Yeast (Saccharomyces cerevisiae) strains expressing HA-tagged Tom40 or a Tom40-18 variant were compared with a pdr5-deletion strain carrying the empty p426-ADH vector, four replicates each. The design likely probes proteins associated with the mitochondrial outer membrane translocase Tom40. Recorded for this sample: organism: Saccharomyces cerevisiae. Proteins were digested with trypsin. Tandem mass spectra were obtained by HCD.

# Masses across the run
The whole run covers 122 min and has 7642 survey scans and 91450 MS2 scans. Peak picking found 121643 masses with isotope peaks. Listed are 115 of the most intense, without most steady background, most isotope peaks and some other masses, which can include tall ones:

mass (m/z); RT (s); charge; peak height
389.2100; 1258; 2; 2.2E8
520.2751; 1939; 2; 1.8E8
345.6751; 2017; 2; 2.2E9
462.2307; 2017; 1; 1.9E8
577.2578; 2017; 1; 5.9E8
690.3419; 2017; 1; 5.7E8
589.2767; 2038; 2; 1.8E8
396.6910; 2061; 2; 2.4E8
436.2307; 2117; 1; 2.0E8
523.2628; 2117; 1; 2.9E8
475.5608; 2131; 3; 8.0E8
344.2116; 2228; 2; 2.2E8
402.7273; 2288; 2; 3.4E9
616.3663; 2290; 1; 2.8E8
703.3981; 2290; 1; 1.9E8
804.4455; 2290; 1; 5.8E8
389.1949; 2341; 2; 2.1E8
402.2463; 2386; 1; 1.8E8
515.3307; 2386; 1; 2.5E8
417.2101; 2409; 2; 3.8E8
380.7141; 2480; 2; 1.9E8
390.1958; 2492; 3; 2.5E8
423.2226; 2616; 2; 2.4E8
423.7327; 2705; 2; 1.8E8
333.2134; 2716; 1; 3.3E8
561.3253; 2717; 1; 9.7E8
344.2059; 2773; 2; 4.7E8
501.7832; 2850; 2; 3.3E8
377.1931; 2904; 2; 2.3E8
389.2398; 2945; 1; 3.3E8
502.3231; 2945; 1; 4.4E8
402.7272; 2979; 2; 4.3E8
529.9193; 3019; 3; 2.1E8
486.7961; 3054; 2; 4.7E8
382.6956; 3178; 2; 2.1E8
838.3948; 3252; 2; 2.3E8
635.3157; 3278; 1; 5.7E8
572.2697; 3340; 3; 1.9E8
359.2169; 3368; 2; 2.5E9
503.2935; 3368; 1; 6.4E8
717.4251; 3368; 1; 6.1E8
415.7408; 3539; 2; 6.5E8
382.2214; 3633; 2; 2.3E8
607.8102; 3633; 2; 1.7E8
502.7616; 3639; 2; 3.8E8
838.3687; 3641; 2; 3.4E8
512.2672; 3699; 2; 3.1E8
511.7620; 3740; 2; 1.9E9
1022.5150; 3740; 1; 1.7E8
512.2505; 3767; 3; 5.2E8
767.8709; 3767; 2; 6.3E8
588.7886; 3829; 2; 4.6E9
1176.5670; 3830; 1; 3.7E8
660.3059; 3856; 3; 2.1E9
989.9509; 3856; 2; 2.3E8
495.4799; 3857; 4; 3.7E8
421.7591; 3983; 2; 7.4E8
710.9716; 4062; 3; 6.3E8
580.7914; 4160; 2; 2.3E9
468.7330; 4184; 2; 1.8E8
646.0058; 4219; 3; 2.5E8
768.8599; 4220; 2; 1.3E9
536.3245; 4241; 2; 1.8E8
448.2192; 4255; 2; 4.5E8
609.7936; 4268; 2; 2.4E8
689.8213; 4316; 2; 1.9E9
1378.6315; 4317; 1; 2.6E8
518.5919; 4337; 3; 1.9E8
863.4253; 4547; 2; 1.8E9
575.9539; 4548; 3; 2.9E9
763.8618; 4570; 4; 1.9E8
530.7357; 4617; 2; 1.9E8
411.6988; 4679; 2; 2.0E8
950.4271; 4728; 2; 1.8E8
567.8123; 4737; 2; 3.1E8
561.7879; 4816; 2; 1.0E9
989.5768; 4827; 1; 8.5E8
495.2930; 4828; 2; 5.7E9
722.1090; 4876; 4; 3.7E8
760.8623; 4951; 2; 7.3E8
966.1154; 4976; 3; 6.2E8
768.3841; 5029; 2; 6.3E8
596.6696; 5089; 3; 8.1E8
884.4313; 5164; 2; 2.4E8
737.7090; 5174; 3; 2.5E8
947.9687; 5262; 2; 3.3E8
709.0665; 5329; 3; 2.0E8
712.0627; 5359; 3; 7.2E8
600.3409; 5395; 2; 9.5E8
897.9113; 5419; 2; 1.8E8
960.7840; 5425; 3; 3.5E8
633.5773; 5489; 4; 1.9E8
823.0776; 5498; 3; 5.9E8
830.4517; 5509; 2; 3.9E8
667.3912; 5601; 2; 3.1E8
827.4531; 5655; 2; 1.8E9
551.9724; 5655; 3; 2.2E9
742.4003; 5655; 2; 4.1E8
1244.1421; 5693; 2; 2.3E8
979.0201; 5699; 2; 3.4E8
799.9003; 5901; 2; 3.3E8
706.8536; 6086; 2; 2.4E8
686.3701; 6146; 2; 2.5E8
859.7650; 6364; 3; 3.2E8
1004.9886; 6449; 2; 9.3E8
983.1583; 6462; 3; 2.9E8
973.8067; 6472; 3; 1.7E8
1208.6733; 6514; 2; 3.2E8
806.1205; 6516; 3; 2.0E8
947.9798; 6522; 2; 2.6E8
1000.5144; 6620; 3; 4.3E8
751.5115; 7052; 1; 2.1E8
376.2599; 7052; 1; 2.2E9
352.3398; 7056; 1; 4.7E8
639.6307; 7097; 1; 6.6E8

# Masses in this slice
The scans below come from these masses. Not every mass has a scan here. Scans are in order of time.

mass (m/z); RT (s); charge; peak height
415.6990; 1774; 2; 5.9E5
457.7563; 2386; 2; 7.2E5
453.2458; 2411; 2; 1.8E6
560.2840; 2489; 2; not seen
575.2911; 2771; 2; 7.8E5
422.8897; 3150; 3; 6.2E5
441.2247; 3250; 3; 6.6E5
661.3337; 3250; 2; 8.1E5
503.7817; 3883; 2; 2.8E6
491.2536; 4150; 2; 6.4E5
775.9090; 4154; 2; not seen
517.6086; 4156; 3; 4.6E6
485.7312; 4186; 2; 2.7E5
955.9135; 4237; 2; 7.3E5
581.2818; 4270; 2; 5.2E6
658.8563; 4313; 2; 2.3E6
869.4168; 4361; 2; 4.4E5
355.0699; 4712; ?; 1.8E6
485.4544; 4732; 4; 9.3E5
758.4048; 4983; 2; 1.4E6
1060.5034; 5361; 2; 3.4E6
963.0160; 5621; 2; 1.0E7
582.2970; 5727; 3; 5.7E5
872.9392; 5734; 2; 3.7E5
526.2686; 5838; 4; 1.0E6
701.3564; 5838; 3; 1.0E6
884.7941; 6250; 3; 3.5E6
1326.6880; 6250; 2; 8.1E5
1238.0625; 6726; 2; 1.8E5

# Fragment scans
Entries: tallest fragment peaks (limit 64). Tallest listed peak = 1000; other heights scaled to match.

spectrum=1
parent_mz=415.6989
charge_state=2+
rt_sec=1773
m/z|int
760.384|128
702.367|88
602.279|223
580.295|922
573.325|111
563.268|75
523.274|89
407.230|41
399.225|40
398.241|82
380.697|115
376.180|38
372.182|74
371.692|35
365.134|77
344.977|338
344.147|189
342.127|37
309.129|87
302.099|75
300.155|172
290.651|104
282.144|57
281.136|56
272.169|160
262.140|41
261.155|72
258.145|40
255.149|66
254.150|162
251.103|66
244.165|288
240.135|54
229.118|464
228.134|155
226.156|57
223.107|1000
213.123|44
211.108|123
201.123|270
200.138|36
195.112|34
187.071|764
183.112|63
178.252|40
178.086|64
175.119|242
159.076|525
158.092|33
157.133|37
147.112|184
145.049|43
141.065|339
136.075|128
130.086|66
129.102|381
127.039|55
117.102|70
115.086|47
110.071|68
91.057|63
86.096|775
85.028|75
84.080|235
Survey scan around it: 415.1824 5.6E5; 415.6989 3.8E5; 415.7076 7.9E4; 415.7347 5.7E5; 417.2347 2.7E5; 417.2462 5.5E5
Identified fragments:
175.119: y1
272.169: y2
523.274: y5
262.140: y5(2+)
580.295: y6
290.651: y6(2+)
372.182: y7(2+)
251.103: b2
158.092: y1-17
563.268: y6-17
223.107: a2
309.129: int GGGH
110.071: H immonium
136.075: Y immonium
Candidates, best first:
1. SYGGGHPR - 99%

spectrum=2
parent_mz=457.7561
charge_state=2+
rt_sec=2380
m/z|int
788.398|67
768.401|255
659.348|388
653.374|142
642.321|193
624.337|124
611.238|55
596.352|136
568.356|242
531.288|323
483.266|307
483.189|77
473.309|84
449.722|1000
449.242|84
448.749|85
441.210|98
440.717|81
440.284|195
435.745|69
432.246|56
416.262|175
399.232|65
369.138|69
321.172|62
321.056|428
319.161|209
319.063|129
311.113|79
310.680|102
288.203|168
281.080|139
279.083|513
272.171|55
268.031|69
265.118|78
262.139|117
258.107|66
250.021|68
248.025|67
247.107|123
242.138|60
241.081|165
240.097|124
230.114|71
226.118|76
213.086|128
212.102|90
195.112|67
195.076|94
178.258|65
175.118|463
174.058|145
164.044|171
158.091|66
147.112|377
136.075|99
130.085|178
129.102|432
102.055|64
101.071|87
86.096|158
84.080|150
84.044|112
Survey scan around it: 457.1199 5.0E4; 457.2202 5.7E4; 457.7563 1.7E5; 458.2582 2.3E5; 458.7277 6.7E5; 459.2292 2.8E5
Identified fragments:
147.112: y1
262.139: y2
319.161: y3
432.246: y4
483.266: b4
242.138: b4(2+)
596.352: b5
653.374: b6
768.401: b7
129.102: y1-18
130.085: y1-17
568.356: a5
448.749: parent-18(2+)
449.242: parent-17(2+)
84.044: Q-17 immonium
84.080: K-17 immonium
86.096: L/I immonium
101.071: Q immonium
Candidates, best first:
1. RTPQIGDK - 95%

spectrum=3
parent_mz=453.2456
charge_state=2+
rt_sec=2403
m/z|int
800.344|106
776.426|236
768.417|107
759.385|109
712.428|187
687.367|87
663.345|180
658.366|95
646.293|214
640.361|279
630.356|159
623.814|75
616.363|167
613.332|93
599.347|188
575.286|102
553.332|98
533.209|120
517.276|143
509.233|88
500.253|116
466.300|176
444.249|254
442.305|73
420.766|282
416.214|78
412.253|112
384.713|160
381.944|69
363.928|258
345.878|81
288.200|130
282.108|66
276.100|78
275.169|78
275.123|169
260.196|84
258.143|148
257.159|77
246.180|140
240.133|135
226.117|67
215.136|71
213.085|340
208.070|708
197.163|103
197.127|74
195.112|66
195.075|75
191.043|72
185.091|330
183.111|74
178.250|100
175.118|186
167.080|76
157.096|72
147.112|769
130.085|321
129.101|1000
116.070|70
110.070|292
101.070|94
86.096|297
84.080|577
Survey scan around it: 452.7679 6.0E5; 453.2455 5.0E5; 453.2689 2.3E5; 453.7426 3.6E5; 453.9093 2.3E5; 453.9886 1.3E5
Identified fragments: no ion series assigned
Candidates, best first: no peptide assigned

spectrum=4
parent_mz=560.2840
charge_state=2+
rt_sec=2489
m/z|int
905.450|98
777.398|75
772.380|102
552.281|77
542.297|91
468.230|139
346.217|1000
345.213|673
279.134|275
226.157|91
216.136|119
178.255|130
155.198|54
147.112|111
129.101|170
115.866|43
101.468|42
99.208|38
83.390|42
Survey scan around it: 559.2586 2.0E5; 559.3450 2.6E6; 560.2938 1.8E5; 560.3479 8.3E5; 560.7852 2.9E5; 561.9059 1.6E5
Identified fragments: no ion series assigned
Candidates, best first: unidentified

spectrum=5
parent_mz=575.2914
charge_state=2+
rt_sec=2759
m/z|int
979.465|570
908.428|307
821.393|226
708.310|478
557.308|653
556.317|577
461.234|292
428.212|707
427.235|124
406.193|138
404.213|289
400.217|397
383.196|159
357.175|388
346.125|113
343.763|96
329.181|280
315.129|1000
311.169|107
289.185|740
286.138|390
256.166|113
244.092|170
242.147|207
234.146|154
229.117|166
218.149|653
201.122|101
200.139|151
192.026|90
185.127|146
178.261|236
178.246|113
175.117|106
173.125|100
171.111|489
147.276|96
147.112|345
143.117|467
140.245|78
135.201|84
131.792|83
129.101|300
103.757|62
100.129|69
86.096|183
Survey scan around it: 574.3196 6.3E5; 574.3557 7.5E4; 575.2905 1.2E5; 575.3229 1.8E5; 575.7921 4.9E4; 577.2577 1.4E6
Identified fragments:
147.112: y1
234.146: y2
406.193: y4
708.310: y7
821.393: y8
908.428: y9
979.465: y10
171.111: b2
242.147: b3
329.181: b4
556.317: b6
129.101: y1-18
311.169: b4-18
143.117: a2
86.096: L/I immonium
Candidates, best first:
1. AVASINSTN[+0.9840]GSK - 90%

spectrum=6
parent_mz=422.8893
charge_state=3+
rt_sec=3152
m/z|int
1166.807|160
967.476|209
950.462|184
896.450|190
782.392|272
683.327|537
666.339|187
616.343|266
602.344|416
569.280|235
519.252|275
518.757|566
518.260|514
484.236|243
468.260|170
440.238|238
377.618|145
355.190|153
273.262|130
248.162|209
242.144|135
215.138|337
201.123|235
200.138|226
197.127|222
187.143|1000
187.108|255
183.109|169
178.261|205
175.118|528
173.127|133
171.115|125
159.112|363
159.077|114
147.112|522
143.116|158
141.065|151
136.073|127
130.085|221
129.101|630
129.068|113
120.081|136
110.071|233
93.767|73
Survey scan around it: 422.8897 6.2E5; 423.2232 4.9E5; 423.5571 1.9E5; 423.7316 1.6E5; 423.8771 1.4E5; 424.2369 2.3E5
Identified fragments:
175.118: y1
440.238: y3
569.280: y4
683.327: y5
782.392: y6
896.450: y7
967.476: y8
484.236: y8(2+)
201.123: b2
950.462: y8-17
183.109: b2-18
173.127: a2
110.071: H immonium
Candidates, best first:
1. LSVANVNEHQR - 99%

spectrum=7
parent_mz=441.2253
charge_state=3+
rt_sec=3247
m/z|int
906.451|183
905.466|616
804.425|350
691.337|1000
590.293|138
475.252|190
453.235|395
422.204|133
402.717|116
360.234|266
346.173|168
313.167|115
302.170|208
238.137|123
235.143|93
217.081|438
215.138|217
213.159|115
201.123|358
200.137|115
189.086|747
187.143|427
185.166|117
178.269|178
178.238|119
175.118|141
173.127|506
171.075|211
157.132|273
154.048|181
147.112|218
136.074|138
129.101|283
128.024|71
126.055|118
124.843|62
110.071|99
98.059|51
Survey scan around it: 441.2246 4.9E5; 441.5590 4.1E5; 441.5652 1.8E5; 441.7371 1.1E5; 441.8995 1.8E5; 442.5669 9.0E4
Identified fragments:
175.118: y1
360.234: y3
238.137: y4(2+)
590.293: y5
691.337: y6
346.173: y6(2+)
804.425: y7
402.717: y7(2+)
905.466: y8
453.235: y8(2+)
217.081: b2
189.086: a2
173.127: int SI-28
187.143: int IT-28
201.123: int SI
215.138: int IT
302.170: int SIT
Candidates, best first:
1. SESITITN[+0.9840]DKGR - 98%

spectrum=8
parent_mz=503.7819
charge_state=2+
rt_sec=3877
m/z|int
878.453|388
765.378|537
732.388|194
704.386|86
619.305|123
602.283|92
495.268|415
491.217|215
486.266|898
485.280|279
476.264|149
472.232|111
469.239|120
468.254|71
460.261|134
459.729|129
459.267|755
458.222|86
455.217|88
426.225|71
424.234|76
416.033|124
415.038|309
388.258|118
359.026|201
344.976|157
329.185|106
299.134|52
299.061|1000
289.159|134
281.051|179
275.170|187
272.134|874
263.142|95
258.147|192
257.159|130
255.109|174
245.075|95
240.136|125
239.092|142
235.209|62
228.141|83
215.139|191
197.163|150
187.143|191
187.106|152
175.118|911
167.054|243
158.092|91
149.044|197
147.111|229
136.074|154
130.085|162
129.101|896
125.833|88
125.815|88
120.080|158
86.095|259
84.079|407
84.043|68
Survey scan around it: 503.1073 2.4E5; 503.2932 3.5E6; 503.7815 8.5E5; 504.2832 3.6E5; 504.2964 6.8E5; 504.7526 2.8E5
Identified fragments:
147.111: y1
275.170: y2
388.258: y3
765.378: y6
878.453: y7
472.232: b4
619.305: b5
732.388: b6
129.101: y1-18
130.085: y1-17
257.159: y2-18
258.147: y2-17
455.217: b4-17
602.283: b5-17
495.268: parent-17(2+)
84.043: Q-17 immonium
84.079: K-17 immonium
86.095: L/I immonium
120.080: F immonium
Candidates, best first:
1. KIDDFIQK - 99%

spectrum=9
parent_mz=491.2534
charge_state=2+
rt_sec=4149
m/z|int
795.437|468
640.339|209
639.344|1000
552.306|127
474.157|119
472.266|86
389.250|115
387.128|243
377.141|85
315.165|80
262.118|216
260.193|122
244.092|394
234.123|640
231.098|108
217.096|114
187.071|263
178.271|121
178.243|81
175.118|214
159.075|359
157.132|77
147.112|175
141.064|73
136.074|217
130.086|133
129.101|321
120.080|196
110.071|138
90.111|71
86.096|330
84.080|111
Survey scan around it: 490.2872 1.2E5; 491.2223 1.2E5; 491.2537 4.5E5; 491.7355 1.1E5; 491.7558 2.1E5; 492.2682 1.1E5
Identified fragments:
175.118: y1
389.250: y3
639.344: y5
795.437: y7
187.071: b2
244.092: b3
159.075: a2
315.165: int AGVS
86.096: L/I immonium
136.074: Y immonium
Candidates, best first:
1. DAGVSYLTR - 99%

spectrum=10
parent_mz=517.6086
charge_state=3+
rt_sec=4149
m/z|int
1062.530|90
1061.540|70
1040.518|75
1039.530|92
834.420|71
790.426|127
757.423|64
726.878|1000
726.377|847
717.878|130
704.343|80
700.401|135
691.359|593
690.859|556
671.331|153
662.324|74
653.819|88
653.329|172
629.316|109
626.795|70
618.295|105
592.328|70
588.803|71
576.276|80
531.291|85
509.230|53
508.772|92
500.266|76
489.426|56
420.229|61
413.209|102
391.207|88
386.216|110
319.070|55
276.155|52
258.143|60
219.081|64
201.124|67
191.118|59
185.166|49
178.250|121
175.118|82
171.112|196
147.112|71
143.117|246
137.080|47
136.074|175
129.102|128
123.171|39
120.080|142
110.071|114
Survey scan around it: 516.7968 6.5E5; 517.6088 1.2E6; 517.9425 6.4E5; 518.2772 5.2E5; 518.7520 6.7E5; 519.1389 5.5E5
Identified fragments:
147.112: y1
276.155: y2
413.209: y3
576.276: y4
704.343: y5
1061.540: y8
690.859: y10(2+)
726.377: y11(2+)
171.112: b2
700.401: b6
129.102: y1-18
258.143: y2-18
143.117: a2
391.207: int AYR
110.071: H immonium
120.080: F immonium
136.074: Y immonium
691.359: y10(2+) 13C
726.878: y11(2+) 13C
Candidates, best first:
1. VAYRPLFQYHEK - 99%

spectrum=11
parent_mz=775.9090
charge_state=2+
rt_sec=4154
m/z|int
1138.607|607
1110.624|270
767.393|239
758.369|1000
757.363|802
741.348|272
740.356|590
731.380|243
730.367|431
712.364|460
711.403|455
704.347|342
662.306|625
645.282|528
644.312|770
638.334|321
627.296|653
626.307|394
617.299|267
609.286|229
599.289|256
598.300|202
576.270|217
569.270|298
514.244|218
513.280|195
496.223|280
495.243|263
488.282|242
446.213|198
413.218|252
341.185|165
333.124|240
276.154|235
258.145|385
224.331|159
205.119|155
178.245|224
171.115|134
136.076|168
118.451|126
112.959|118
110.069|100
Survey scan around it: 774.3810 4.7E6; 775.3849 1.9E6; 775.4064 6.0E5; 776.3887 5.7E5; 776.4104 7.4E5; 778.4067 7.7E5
The same neutral mass as scan 10, at another charge and at about the same time. Shared peaks include that scan's b2, y2, y3, y4 and y5.
Identified fragments:
276.154: y2
413.218: y3
576.270: y4
704.347: y5
171.115: b2
488.282: b8(2+)
1138.607: b9
638.334: b10(2+)
258.145: y2-18
767.393: parent-17(2+)
110.069: H immonium
136.076: Y immonium
Candidates, best first:
1. VAYRPLFQYHEK - 90%

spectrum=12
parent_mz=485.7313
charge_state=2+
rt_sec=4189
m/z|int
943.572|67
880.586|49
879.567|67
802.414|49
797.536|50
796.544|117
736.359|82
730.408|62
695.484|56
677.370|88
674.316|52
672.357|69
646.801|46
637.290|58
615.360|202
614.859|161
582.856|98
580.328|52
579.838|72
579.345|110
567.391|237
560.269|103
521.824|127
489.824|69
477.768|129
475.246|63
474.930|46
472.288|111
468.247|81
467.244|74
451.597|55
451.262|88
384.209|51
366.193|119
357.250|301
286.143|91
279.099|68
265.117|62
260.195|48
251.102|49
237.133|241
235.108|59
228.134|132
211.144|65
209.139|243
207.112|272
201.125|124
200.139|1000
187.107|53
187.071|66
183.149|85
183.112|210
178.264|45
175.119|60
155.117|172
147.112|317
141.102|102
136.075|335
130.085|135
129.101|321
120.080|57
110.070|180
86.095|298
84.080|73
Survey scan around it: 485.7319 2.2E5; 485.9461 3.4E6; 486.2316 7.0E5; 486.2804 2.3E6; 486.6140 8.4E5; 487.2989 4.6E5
Identified fragments:
147.112: y1
260.195: y2
637.290: y5
736.359: y6
235.108: b2
129.101: y1-18
130.085: y1-17
672.357: y6-64
207.112: a2
84.080: K-17 immonium
86.095: L/I immonium
120.080: F immonium
Candidates, best first:
1. SFVDDM[+15.9949]LK - 95%

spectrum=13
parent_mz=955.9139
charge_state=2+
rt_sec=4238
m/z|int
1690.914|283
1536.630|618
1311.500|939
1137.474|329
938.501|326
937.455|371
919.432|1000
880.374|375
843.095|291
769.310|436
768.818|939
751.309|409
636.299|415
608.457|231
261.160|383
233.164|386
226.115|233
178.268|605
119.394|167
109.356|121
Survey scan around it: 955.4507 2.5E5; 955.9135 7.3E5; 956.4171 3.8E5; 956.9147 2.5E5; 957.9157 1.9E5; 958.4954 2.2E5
Identified fragments:
636.299: y4
751.309: y5
880.374: y6
1137.474: y8
1311.500: y9
1536.630: y11
768.818: y11(2+)
261.160: b2
233.164: a2
Candidates, best first:
1. FINPQC[+71.0371]QEEDC[+71.0371]C[+71.0371]IR - 90%

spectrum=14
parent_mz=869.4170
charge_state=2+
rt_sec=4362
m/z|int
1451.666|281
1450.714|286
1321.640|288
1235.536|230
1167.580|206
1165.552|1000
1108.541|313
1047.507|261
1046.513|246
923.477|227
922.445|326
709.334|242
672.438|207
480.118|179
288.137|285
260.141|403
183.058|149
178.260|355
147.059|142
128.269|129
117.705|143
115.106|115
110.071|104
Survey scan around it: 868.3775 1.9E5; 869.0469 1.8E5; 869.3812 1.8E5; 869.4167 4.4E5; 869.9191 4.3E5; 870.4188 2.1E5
Identified fragments:
709.334: y6
922.445: y8
1108.541: y10
1165.552: y11
1321.640: y13
1450.714: y14
288.137: b2
260.141: a2
Candidates, best first:
1. LC[+71.0371]EGVGSVNVC[+71.0371]VSSSR - 90%

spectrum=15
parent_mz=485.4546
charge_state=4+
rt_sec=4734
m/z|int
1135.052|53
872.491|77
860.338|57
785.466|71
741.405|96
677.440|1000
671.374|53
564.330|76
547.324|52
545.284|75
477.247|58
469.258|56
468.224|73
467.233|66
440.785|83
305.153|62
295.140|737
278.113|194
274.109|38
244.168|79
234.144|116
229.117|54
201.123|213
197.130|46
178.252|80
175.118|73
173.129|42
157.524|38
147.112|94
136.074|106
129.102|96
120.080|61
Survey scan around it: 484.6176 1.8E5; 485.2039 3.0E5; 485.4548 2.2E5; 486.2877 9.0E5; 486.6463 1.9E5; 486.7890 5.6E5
Identified fragments: no ion series assigned
Candidates, best first: not identified

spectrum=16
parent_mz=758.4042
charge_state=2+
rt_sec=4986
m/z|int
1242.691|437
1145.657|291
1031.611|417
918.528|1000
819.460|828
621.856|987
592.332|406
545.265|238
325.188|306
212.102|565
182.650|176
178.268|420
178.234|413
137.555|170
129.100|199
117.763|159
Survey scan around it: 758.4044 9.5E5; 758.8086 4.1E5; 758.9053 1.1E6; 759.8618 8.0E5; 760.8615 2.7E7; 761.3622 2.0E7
Identified fragments:
592.332: y6
819.460: y8
918.528: y9
1031.611: y10
1145.657: y11
621.856: y12(2+)
212.102: int PN
325.188: int PNL
Candidates, best first:
1. SADPNLVNLSASSLK - 90%

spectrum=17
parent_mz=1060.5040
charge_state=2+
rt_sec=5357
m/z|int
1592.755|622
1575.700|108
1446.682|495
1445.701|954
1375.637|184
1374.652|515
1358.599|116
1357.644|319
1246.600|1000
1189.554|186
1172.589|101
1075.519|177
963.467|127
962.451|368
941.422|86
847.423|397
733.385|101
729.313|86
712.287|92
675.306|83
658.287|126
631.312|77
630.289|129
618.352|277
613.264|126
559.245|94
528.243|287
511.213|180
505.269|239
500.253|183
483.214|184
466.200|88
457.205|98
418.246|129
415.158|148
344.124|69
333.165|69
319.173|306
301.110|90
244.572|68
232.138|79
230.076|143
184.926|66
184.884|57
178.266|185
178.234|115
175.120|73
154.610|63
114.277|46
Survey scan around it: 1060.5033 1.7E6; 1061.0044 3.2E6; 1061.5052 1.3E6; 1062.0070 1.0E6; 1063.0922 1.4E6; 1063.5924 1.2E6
Identified fragments:
175.120: y1
232.138: y2
319.173: y3
418.246: y4
505.269: y5
618.352: y6
733.385: y7
847.423: y8
962.451: y9
1075.519: y10
1246.600: y12
1374.652: y13
1445.701: y14
1592.755: y15
301.110: b3
415.158: b4
528.243: b5
675.306: b6
1357.644: y13-17
511.213: b5-17
658.287: b6-17
729.313: b7-17
230.076: int ND
457.205: int NDNL
Candidates, best first:
1. ANDNLFAQGNIDNDLSVSGR - 99%

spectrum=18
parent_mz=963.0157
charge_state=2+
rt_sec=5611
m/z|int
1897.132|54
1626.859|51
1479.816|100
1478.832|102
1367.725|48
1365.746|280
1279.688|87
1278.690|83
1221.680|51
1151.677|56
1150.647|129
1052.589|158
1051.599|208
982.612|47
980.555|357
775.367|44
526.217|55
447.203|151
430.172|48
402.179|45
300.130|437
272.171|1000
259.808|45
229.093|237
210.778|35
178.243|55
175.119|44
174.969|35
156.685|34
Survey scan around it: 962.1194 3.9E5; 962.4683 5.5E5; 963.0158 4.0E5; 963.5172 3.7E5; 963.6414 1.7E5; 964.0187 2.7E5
Identified fragments: no ion series assigned
Candidates, best first: unidentified

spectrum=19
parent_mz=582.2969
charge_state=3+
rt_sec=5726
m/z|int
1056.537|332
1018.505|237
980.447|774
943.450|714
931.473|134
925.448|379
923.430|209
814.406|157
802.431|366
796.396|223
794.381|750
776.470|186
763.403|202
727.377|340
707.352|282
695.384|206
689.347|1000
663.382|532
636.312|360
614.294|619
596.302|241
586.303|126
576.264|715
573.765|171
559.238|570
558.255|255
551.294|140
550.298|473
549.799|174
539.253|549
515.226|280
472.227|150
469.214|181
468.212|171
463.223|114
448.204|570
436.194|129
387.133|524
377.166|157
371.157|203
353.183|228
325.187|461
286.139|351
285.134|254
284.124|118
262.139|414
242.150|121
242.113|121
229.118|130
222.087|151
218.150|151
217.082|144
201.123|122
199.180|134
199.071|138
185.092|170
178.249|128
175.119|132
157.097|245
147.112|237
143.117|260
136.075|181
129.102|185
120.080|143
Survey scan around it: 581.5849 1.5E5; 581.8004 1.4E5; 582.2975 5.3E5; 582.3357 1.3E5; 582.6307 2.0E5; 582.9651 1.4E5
Identified fragments:
147.112: y1
262.139: y2
377.166: y3
448.204: y4
576.264: y5
689.347: y6
802.431: y7
931.473: y8
1018.505: y9
285.134: b2
515.226: b4
614.294: b5
727.377: b6
814.406: b7
943.450: b8
472.227: b8(2+)
1056.537: b9
129.102: y1-18
558.255: y5-18
559.238: y5-17
796.396: b7-18
925.448: b8-18
463.223: b8-18(2+)
199.071: int SE-18
201.123: int LS
217.082: int SE
229.118: int EV
242.150: int LQ
120.080: F immonium
Candidates, best first:
1. FHTEVLSELLQADDK - 99%

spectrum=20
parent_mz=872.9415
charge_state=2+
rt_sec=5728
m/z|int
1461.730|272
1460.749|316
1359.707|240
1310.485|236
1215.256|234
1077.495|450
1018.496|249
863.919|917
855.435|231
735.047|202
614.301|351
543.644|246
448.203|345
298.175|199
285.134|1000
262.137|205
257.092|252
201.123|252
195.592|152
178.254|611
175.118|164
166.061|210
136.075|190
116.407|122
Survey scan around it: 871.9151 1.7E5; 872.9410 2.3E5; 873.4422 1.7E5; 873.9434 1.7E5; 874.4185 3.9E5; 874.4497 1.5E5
Same neutral mass as scan 19, in a different charge state and at about the same time. Recurring here: scan 19's b2, b5, y2, y4 and y9.
Identified fragments:
262.137: y2
448.203: y4
1018.496: y9
1359.707: y12
1460.749: y13
285.134: b2
614.301: b5
863.919: parent-18(2+)
201.123: int LS
Candidates, best first:
1. FHTEVLSELLQADDK - 90%

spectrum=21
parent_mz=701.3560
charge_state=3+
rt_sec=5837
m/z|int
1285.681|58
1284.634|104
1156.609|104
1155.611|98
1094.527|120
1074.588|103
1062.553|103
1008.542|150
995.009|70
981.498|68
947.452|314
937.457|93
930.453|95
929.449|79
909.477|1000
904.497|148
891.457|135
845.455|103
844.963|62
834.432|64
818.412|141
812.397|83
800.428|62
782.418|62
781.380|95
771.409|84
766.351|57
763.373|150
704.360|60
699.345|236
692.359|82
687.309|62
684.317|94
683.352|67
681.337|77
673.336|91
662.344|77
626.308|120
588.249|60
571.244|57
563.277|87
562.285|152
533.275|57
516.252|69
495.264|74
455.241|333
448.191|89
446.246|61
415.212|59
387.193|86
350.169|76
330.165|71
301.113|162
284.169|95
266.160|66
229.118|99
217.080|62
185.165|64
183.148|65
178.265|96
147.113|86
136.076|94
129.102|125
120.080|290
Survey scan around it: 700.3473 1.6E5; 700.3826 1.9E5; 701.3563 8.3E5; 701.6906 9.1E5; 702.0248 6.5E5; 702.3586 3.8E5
Identified fragments:
147.113: y1
284.169: y2
415.212: y3
562.285: y4
699.345: y5
350.169: y5(2+)
909.477: y7
455.241: y7(2+)
1008.542: y8
1155.611: y9
1284.634: y10
692.359: y11(2+)
771.409: y13(2+)
937.457: y16(2+)
229.118: b2
818.412: b8
947.452: b9
1094.527: b10
129.102: y1-18
266.160: y2-18
683.352: y11-18(2+)
929.449: b9-18
301.113: int N[+0.9840]GQ
330.165: int TVE
626.308: int PIHFM
763.373: int PIHFMH
120.080: F immonium
1156.609: y9 13C
Candidates, best first:
1. IN[+0.9840]GQFGTVEFVPIHFMHK - 98%

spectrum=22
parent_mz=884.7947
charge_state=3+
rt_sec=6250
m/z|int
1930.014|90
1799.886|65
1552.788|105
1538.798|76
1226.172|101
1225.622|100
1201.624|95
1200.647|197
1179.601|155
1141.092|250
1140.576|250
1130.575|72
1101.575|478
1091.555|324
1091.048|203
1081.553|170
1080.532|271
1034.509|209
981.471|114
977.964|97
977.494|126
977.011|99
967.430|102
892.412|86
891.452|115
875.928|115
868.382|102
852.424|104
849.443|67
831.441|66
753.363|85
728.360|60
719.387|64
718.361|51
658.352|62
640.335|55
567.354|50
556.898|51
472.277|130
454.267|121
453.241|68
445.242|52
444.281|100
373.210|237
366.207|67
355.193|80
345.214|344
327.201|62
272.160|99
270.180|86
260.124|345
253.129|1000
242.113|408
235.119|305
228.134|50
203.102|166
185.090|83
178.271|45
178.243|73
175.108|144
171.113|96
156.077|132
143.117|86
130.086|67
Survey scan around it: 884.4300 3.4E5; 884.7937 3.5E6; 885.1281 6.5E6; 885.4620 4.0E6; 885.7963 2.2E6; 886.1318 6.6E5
Identified fragments:
156.077: y1
253.129: y2
366.207: y3
453.241: y4
728.360: y7
891.452: y8
1101.575: y10
1200.647: y11
977.011: y19(2+)
1034.509: y20(2+)
1091.048: y21(2+)
1140.576: y22(2+)
1225.622: y24(2+)
203.102: b2
260.124: b3
373.210: b4
472.277: b5
235.119: y2-18
185.090: b2-18
242.113: b3-18
355.193: b4-18
454.267: b5-18
567.354: b6-18
1091.555: b22-18(2+)
175.108: a2
345.214: a4
444.281: a5
143.117: int GI-28
171.113: int GI
270.180: int GIV
272.160: int TGI
445.242: int PIYA
Candidates, best first:
1. TTGIVLDSGDGVTHVVPIYAGFSLPH - 99%

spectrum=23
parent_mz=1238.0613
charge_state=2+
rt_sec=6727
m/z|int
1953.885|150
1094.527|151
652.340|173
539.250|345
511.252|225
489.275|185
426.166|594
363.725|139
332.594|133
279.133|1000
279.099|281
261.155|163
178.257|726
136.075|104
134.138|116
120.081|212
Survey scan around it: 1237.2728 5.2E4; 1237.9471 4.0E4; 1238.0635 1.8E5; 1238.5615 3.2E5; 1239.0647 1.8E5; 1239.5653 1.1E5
Identified fragments:
279.133: y2
279.099: b2
426.166: b3
539.250: b4
652.340: b5
511.252: a4
489.275: int DFLI
120.081: F immonium
136.075: Y immonium
Candidates, best first:
1. YDFLIVEDEPYYFLQM[+15.9949]NPY - 90%

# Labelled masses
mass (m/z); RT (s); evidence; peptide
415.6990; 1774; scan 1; SYGGGHPR
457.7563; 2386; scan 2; RTPQIGDK
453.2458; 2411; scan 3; unknown
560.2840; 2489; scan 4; unknown
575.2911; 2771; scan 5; AVASINSTN[+0.9840]GSK
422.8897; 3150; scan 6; LSVANVNEHQR
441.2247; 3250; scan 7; SESITITN[+0.9840]DKGR
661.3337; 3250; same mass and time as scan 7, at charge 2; SESITITN[+0.9840]DKGR
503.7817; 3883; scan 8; KIDDFIQK
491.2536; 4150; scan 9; DAGVSYLTR
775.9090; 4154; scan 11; VAYRPLFQYHEK
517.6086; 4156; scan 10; VAYRPLFQYHEK
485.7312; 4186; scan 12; SFVDDM[+15.9949]LK
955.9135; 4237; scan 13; FINPQC[+71.0371]QEEDC[+71.0371]C[+71.0371]IR
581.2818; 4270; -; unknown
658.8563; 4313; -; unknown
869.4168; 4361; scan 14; LC[+71.0371]EGVGSVNVC[+71.0371]VSSSR
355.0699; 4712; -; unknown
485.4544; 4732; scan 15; unknown
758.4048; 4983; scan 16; SADPNLVNLSASSLK
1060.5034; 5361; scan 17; ANDNLFAQGNIDNDLSVSGR
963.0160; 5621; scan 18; unknown
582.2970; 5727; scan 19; FHTEVLSELLQADDK
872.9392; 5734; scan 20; FHTEVLSELLQADDK
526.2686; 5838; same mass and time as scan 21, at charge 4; IN[+0.9840]GQFGTVEFVPIHFMHK
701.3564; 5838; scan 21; IN[+0.9840]GQFGTVEFVPIHFMHK
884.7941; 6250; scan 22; TTGIVLDSGDGVTHVVPIYAGFSLPH
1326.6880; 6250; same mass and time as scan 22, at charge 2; TTGIVLDSGDGVTHVVPIYAGFSLPH
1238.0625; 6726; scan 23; YDFLIVEDEPYYFLQM[+15.9949]NPY